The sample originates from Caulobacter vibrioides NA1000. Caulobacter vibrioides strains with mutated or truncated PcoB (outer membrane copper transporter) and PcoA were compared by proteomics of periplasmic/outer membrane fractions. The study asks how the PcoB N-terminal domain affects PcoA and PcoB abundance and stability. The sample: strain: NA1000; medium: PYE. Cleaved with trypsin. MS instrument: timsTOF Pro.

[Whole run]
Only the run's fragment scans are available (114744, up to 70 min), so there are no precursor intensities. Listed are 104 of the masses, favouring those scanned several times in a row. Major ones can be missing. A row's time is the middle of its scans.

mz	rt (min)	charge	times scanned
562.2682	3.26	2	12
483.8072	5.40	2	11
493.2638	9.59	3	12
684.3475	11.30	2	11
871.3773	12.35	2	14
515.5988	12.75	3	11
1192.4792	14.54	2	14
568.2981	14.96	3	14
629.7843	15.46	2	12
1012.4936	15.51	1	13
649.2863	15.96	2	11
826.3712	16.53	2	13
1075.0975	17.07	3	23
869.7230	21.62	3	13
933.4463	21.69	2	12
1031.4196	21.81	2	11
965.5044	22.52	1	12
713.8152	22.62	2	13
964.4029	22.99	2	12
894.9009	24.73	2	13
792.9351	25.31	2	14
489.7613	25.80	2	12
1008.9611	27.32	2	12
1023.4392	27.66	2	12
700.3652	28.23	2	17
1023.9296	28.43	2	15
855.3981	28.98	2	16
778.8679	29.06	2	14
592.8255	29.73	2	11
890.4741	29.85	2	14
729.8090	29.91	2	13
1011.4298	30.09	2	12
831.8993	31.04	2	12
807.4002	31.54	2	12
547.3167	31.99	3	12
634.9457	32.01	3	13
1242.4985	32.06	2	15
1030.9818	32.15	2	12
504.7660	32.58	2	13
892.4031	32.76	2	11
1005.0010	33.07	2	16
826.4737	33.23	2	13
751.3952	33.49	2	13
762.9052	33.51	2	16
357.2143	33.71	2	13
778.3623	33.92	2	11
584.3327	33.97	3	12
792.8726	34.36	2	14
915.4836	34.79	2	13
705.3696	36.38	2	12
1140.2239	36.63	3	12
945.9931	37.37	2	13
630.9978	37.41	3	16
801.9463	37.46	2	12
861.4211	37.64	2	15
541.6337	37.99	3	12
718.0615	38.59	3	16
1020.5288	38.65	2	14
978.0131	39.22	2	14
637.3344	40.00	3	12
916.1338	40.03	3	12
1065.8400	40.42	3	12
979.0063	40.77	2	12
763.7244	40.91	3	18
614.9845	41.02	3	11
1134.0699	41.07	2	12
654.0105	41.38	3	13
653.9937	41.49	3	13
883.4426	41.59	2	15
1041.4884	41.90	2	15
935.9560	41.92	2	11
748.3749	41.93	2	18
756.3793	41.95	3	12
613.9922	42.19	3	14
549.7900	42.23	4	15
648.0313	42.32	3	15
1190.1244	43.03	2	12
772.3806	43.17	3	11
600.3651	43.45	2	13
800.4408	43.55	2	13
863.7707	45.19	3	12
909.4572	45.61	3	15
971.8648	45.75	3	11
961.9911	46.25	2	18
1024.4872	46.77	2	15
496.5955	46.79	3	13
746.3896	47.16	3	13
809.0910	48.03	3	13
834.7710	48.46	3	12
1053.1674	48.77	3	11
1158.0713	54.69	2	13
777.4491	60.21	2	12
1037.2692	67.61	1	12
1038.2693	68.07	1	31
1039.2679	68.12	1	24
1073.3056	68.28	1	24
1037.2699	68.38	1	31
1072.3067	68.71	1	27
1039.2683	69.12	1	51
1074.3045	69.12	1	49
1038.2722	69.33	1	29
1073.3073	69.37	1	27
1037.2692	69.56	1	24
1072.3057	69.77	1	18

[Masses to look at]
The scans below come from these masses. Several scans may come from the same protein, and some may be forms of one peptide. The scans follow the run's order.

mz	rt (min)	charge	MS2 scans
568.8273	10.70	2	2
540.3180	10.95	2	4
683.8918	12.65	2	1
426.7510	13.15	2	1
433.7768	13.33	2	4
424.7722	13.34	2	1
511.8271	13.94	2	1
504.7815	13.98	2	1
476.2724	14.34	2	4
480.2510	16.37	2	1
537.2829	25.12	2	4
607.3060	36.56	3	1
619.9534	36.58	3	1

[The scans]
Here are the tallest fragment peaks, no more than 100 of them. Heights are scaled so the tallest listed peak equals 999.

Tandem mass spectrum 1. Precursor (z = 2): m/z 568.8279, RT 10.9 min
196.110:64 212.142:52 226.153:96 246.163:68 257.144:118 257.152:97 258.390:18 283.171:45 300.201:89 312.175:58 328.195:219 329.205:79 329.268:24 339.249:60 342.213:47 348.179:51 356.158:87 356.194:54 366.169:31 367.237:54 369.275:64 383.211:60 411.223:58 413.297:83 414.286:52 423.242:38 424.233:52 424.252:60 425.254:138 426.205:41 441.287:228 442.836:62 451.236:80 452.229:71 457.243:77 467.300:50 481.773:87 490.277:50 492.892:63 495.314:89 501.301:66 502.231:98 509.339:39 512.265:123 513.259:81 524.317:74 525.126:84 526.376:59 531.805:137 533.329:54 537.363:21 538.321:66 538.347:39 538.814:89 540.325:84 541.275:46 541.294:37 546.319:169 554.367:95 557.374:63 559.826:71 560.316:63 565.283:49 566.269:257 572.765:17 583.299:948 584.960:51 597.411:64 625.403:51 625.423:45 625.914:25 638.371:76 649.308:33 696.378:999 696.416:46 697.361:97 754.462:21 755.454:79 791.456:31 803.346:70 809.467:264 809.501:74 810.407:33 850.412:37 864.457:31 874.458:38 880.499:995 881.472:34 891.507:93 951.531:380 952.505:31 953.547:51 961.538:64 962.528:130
Peak assignments:
| m/z | ion |
|---|---|
| 383.211 | y3 +HAR |
| 512.265 | y4 +E |
| 583.299 | y5 +A |
| 696.378 | y6 +I |
| 809.467 | y7 +L |
| 880.499 | y8 +A |
| 951.531 | y9 +A |
| 328.195 | b3 +K[Carbamidomethyl]AA |
| 441.287 | b4 +L |
| 554.367 | b5 +I |
| 625.403 | b6 +A |
| 891.507 | b8 +EH |
| 962.528 | b9 +A |
| 481.773 | b9²⁺ |
| 565.283 | y5-H2O |
| 566.269 | y5-NH3 |
| 791.456 | y7-H2O |
| 424.252 | b4-NH3 |
| 300.201 | a3 |
| 597.411 | a6 |
| 559.826 | prec-H2O²⁺ |
| 560.316 | prec-NH3²⁺ |
Sequences that fit:
1) K[Carbamidomethyl]AALIAEHAR	leaning
2) [Carbamidomethyl]-KAALIAEHAR	doubtful
Localization is not certain.

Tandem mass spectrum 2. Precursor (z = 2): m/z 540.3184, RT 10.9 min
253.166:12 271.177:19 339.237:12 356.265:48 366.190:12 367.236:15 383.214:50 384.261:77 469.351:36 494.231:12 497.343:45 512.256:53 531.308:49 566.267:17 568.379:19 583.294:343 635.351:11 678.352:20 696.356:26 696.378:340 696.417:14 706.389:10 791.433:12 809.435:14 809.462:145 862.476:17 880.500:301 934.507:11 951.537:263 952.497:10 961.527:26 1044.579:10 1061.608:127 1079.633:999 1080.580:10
Peak assignments:
| m/z | ion |
|---|---|
| 383.214 | y3 +HAR |
| 512.256 | y4 +E |
| 583.294 | y5 +A |
| 696.378 | y6 +I |
| 809.462 | y7 +L |
| 880.500 | y8 +A |
| 951.537 | y9 +A |
| 271.177 | b3 +KAA |
| 384.261 | b4 +L |
| 497.343 | b5 +I |
| 568.379 | b6 +A |
| 366.190 | y3-NH3 |
| 566.267 | y5-NH3 |
| 934.507 | y9-NH3 |
| 253.166 | b3-H2O |
| 367.236 | b4-NH3 |
| 356.265 | a4 |
| 469.351 | a5 |
| 531.308 | prec-H2O²⁺ |
| 1079.633 | prec |
Sequences that fit:
1) KAALIAEHAR	confident

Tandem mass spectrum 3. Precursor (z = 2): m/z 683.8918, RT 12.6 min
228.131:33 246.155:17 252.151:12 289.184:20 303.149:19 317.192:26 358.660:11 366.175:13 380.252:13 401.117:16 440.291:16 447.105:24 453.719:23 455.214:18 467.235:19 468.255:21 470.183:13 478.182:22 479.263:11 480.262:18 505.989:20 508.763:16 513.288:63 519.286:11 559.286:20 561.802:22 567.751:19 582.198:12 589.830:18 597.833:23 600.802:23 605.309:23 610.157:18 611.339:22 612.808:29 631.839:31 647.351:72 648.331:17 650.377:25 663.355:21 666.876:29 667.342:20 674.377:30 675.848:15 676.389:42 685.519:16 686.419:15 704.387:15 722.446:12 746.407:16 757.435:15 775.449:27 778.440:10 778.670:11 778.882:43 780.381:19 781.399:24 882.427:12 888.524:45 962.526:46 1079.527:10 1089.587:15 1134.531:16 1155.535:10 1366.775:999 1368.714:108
Peak assignments:
| m/z | ion |
|---|---|
| 246.155 | y2 +AR |
| 317.192 | y3 +A |
| 647.351 | y6 +KSD |
| 775.449 | y7 +K |
| 888.524 | y8 +L |
| 513.288 | y9²⁺ +H |
| 479.263 | b4 |
| 757.435 | y7-H2O |
| 561.802 | y10-H2O²⁺ |
| 1366.775 | prec |
Sequences that fit:
1) LLDHLKKSDAAR	fairly confident

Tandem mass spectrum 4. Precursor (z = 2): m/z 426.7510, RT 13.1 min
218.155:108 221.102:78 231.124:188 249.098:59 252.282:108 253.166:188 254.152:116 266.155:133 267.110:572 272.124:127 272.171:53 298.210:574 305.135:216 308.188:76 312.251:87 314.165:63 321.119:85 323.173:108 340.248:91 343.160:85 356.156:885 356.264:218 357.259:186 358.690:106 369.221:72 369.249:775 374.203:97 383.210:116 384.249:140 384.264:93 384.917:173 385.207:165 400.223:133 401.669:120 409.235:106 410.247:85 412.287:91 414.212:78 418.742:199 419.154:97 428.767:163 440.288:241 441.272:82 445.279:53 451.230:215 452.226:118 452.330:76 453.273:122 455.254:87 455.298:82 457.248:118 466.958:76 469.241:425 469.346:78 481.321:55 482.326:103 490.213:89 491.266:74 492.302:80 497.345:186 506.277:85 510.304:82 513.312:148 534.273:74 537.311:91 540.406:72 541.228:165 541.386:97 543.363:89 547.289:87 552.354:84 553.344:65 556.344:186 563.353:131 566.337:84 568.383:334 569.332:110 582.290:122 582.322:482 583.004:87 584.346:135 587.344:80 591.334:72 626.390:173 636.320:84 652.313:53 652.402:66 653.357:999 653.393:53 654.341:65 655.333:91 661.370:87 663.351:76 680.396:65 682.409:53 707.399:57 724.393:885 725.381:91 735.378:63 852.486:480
Against scan 2, this peptide measures about 227.13 Da lighter. Shared peaks include that scan's b4, b5 and b6. Moved by the same mass: that scan's y5 to 356.156 (y3 here), y6 to 469.241 (y4 here), y7 to 582.322 (y5 here), y8 to 653.357 (y6 here), y9 to 724.393 (y7 here).
Peak assignments:
| m/z | ion |
|---|---|
| 356.156 | y3 +AEH |
| 469.241 | y4 +I |
| 582.322 | y5 +L |
| 653.357 | y6 +A |
| 724.393 | y7 +A |
| 384.264 | b4 |
| 497.345 | b5 +I |
| 568.383 | b6 +A |
| 267.110 | y2-H2O |
| 451.230 | y4-H2O |
| 253.166 | b3-H2O |
| 254.152 | b3-NH3 |
| 680.396 | b7-NH3 |
| 356.264 | a4 |
| 369.249 | int(AALI) |
Sequences that fit:
1) KAALIAEH	confident

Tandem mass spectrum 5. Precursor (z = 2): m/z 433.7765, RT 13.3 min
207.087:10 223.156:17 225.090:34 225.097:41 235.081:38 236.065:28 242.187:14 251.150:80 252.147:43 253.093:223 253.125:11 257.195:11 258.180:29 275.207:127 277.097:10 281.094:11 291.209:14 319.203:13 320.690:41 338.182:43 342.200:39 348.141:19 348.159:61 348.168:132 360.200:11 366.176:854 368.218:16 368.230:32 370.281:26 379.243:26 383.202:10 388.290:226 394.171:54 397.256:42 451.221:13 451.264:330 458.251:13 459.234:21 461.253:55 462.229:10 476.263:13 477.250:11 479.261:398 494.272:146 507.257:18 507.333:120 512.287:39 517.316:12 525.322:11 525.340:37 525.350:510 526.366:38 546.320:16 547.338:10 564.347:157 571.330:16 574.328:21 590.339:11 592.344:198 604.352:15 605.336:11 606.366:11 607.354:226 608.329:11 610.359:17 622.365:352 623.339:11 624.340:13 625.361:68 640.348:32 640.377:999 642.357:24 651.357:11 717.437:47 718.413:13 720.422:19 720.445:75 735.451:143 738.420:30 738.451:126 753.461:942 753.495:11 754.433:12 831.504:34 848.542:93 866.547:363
Peak assignments:
| m/z | ion |
|---|---|
| 275.207 | y2 +KK |
| 388.290 | y3 +L |
| 525.350 | y4 +H |
| 640.377 | y5 +D |
| 320.690 | y5²⁺ |
| 753.461 | y6 +L |
| 342.200 | b3 +LLD |
| 479.261 | b4 +H |
| 592.344 | b5 +L |
| 720.445 | b6 +K |
| 257.195 | y2-H2O |
| 258.180 | y2-NH3 |
| 370.281 | y3-H2O |
| 622.365 | y5-H2O |
| 735.451 | y6-H2O |
| 368.230 | y6-H2O²⁺ |
| 461.253 | b4-H2O |
| 574.328 | b5-H2O |
| 451.264 | a4 |
| 564.347 | a5 |
| 866.547 | prec |
| 223.156 | int(HL-CO) |
| 225.097 | int(DH-CO) |
| 242.187 | int(LK) |
| 251.150 | int(HL) |
| 253.093 | int(DH) |
| 366.176 | int(LDH) |
| 379.243 | int(HLK) |
| 494.272 | int(DHLK) |
Sequences that fit:
1) LLDHLKK	confident

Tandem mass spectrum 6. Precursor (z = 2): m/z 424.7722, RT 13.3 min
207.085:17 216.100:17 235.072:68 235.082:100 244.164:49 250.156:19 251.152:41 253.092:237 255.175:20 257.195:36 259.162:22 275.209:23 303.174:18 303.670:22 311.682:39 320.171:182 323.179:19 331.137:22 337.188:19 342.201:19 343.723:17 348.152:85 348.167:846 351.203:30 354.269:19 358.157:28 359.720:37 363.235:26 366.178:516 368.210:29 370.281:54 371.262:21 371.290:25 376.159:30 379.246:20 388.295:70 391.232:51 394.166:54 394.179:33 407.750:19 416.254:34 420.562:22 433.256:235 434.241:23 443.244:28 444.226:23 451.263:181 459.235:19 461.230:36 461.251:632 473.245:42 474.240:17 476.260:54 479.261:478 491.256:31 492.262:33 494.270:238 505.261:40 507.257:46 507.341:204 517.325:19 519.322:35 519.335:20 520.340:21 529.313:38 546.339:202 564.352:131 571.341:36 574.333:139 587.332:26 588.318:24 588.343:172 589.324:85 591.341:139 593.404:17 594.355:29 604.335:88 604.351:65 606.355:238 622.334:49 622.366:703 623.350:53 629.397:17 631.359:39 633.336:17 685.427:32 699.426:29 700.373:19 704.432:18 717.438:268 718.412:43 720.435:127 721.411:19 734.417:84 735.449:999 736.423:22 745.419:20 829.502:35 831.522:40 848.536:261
Peak assignments: none
Sequences that fit: none found

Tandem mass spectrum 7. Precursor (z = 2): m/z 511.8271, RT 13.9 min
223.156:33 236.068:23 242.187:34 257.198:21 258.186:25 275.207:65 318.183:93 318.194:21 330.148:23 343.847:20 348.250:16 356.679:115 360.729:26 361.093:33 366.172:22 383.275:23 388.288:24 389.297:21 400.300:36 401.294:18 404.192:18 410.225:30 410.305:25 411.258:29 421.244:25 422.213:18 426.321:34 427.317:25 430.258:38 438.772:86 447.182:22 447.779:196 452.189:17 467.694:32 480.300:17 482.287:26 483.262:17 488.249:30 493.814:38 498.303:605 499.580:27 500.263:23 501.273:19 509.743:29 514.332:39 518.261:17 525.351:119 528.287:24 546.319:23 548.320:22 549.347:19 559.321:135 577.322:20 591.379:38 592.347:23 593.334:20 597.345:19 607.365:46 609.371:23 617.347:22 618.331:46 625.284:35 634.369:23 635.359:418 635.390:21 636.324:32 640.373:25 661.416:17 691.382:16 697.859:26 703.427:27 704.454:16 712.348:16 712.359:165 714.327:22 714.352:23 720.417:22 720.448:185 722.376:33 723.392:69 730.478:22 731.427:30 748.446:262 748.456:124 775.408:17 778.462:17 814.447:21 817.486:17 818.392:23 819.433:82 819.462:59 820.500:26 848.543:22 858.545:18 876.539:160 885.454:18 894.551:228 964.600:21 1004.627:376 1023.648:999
Compared with scan 5, the neutral mass is about 156.10 Da heavier. The peaks in common include that scan's y2, y3, y4 and y5. Moved by the same mass: that scan's b3 to 498.303 (b4 here), b4 to 635.359 (b5 here), b5 to 748.446 (b6 here), b6 to 876.539 (b7 here).
Peak assignments:
| m/z | ion |
|---|---|
| 275.207 | y2 +KK |
| 388.288 | y3 +L |
| 525.351 | y4 +H |
| 640.373 | y5 +D |
| 383.275 | b3 +RLL |
| 498.303 | b4 +D |
| 635.359 | b5 +H |
| 318.183 | b5²⁺ |
| 748.446 | b6 +L |
| 876.539 | b7 +K |
| 438.772 | b7²⁺ |
| 257.198 | y2-H2O |
| 848.543 | y7-H2O |
| 617.347 | b5-H2O |
| 618.331 | b5-NH3 |
| 731.427 | b6-NH3 |
| 430.258 | b7-NH3²⁺ |
| 607.365 | a5 |
| 720.448 | a6 |
Sequences that fit:
1) RLLDHLKK	confident
Apparently also in the isolation window: HKPHPDPYLEAAR (3+, m/z 510.93): y5 559.321, b6 712.348, y6 722.376, y7 819.433

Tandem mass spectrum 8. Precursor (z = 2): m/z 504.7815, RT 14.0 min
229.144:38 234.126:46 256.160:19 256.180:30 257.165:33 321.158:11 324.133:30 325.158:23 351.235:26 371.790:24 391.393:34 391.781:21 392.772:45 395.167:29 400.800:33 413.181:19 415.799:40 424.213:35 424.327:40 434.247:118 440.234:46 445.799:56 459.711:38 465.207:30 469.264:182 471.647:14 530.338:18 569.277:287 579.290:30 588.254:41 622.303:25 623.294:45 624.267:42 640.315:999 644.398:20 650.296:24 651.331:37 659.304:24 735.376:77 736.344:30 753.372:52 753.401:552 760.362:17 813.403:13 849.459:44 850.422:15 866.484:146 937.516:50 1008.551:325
Peak assignments:
| m/z | ion |
|---|---|
| 440.234 | y3 +H[Carbamidomethyl]AR |
| 569.277 | y4 +E |
| 640.315 | y5 +A |
| 753.401 | y6 +I |
| 866.484 | y7 +L |
| 937.516 | y8 +A |
| 469.264 | y8²⁺ |
| 622.303 | y5-H2O |
| 623.294 | y5-NH3 |
| 849.459 | y7-NH3 |
| 351.235 | b4-H2O |
| 1008.551 | prec |
| 395.167 | int(AEH[Carbamidomethyl]) |
Sequences that fit:
1) AALIAEH[Carbamidomethyl]AR	leaning

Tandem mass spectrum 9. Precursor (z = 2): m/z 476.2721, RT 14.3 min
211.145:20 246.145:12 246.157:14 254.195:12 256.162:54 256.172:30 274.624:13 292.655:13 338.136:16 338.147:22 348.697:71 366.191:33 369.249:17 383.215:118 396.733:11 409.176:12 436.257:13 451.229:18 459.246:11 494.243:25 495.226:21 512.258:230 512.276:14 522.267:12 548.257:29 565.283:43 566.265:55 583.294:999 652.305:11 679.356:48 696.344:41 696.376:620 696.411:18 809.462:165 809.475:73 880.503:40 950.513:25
Compared with scan 2, this peptide measures about 128.09 Da lighter. The peaks in common include that scan's y3, y4, y5, y6, y7 and y8. Moved by the same mass: scan 2's b4 to 256.162 (b3 here), b5 to 369.249 (b4 here).
Peak assignments:
| m/z | ion |
|---|---|
| 246.157 | y2 +AR |
| 383.215 | y3 +H |
| 512.258 | y4 +E |
| 583.294 | y5 +A |
| 696.376 | y6 +I |
| 348.697 | y6²⁺ |
| 809.462 | y7 +L |
| 880.503 | y8 +A |
| 256.162 | b3 +AAL |
| 369.249 | b4 +I |
| 366.191 | y3-NH3 |
| 494.243 | y4-H2O |
| 495.226 | y4-NH3 |
| 565.283 | y5-H2O |
| 566.265 | y5-NH3 |
| 679.356 | y6-NH3 |
| 338.147 | int(AEH) |
| 451.229 | int(IAEH) |
Sequences that fit:
1) AALIAEHAR	confident

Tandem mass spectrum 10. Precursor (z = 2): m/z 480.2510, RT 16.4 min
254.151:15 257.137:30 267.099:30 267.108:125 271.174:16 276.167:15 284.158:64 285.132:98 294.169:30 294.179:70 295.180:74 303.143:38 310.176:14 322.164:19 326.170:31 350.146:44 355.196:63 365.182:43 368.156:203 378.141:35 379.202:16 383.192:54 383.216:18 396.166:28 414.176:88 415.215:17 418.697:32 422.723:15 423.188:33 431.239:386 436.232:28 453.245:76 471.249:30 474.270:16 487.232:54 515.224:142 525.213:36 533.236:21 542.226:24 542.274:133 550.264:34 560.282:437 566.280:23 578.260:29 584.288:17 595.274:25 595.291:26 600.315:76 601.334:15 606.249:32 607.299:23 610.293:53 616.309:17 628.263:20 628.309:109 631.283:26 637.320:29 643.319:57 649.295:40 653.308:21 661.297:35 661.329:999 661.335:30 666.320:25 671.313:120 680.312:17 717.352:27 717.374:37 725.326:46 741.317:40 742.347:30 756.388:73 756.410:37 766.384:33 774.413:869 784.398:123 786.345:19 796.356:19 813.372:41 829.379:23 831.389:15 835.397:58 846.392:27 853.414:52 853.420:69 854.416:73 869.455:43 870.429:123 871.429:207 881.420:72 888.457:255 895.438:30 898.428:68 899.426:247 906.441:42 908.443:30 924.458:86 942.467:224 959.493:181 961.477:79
Peak assignments:
| m/z | ion |
|---|---|
| 294.179 | y2 +FK |
| 431.239 | y3 +H |
| 560.282 | y4 +E |
| 661.329 | y5 +T |
| 774.413 | y6 +L |
| 888.457 | y7 +N |
| 666.320 | b6 |
| 542.274 | y4-H2O |
| 643.319 | y5-H2O |
| 322.164 | y5-H2O²⁺ |
| 756.410 | y6-H2O |
| 871.429 | y7-NH3 |
| 383.192 | b4-NH3 |
| 649.295 | b6-NH3 |
| 796.356 | b7-NH3 |
| 271.174 | a3 |
| 471.249 | prec-H2O²⁺ |
| 959.493 | prec |
| 257.137 | int(HF-CO) |
| 267.108 | int(EH) |
| 285.132 | int(HF) |
| 350.146 | int(TEH-H2O) |
| 368.156 | int(TEH) |
| 396.166 | int(EHF-H2O) |
| 414.176 | int(EHF) |
| 515.224 | int(TEHF) |
Sequences that fit:
1) ANLTEHFK	confident

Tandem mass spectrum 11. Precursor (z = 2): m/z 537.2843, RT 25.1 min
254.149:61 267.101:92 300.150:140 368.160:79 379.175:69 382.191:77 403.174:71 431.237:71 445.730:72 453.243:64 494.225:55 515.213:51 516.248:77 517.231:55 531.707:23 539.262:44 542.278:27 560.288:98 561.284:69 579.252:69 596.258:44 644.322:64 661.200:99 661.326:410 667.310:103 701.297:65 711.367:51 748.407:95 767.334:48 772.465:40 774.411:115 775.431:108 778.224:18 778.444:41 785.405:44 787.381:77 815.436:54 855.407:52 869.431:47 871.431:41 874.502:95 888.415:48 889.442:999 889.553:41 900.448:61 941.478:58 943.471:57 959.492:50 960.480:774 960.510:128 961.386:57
Relative to scan 10, this peptide measures about 114.07 Da heavier. Recurring here: that scan's y3, y4, y5 and y6.
Peak assignments:
| m/z | ion |
|---|---|
| 431.237 | y3 +HFK |
| 560.288 | y4 +E |
| 661.326 | y5 +T |
| 774.411 | y6 +L |
| 889.442 | y7 +N[Deamidated] |
| 960.480 | y8 +A |
| 300.150 | b3 +IAN[Deamidated] |
| 542.278 | y4-H2O |
| 871.431 | y7-H2O |
| 382.191 | b7-NH3²⁺ |
Sequences that fit:
1) IAN[Deamidated]LTEHFK	confident

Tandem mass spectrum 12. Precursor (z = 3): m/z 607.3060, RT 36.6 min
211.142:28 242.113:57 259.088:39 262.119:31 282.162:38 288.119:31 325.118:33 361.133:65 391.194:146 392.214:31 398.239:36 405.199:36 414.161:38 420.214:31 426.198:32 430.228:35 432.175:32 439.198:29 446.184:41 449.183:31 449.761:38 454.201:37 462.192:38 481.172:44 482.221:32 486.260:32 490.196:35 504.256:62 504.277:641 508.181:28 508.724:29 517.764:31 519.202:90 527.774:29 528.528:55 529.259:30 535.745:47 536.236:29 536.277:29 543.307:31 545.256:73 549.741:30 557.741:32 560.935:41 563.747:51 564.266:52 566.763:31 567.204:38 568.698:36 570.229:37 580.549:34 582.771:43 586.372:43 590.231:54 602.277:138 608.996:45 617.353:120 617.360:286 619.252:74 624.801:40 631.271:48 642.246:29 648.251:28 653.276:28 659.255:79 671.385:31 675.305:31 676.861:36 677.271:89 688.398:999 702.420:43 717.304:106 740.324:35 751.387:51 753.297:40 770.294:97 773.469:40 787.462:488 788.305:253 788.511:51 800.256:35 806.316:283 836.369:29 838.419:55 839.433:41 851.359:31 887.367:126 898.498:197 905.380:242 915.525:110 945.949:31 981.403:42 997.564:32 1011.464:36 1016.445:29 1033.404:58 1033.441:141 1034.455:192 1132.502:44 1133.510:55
Peak assignments:
| m/z | ion |
|---|---|
| 391.194 | y3 +SER |
| 504.277 | y4 +L |
| 617.360 | y5 +I |
| 688.398 | y6 +A |
| 787.462 | y7 +V |
| 915.525 | y8 +Q |
| 361.133 | b4 |
| 519.202 | b6 +TG |
| 677.271 | b8 +SA |
| 806.316 | b9 +E |
| 905.380 | b10 +V |
| 1033.441 | b11 +Q |
| 1132.502 | b12 +V |
| 486.260 | y4-H2O |
| 898.498 | y8-NH3 |
| 997.564 | y9-NH3 |
| 659.255 | b8-H2O |
| 788.305 | b9-H2O |
| 887.367 | b10-H2O |
| 288.119 | int(SAE) |
| 398.239 | int(VQVA) |
| 1133.510 | b12 iso1 |
Sequences that fit:
1) STGDTGSAEVQVAILSER	confident

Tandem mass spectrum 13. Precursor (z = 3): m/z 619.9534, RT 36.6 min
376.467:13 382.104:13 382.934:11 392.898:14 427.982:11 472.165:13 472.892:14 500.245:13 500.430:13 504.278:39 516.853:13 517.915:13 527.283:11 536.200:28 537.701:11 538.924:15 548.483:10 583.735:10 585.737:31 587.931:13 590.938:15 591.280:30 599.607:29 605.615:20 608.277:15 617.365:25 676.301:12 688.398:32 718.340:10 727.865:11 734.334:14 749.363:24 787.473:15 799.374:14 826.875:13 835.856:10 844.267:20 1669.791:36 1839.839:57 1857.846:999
Peak assignments:
| m/z | ion |
|---|---|
| 504.278 | y4 |
| 617.365 | y5 +I |
| 688.398 | y6 +A |
| 787.473 | y7 +V |
| 749.363 | y14²⁺ |
| 1669.791 | y16 +GD |
| 844.267 | b9 |
| 826.875 | y16-NH3²⁺ |
Sequences that fit:
1) STGDTGSAEVQVAILSER, carrying a calcium ion in place of two protons (+37.947 Da) at an undetermined site	tentative

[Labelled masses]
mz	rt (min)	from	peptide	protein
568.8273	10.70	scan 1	K[Carbamidomethyl]AALIAEHAR (site uncertain)	rpsO
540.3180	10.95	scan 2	KAALIAEHAR	rpsO
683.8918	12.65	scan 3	LLDHLKKSDAAR	rpsO
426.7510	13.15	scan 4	KAALIAEH	rpsO
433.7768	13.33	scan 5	LLDHLKK	rpsO
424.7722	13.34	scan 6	not assigned	-
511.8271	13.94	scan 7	RLLDHLKK	rpsO
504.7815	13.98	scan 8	AALIAEH[Carbamidomethyl]AR (uncertain)	rpsO, if the peptide is right
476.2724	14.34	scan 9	AALIAEHAR	rpsO
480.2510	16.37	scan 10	ANLTEHFK	rpsO
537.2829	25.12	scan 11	IAN[Deamidated]LTEHFK	rpsO
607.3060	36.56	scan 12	STGDTGSAEVQVAILSER	rpsO
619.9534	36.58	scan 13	STGDTGSAEVQVAILSER, carrying a calcium ion in place of two protons (+37.947 Da) at an undetermined site (only a guess)	rpsO, if the peptide is right

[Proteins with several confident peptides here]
- Scans 1, 2, 3, 4, 5, 7, 9, 10, 11 and 12: 9 peptides of Small ribosomal subunit protein uS15 (rpsO, B8GWZ1). These scans cover residues 8-44 and 65-77 of its 89 residues. Scans 8 and 13 may belong here too.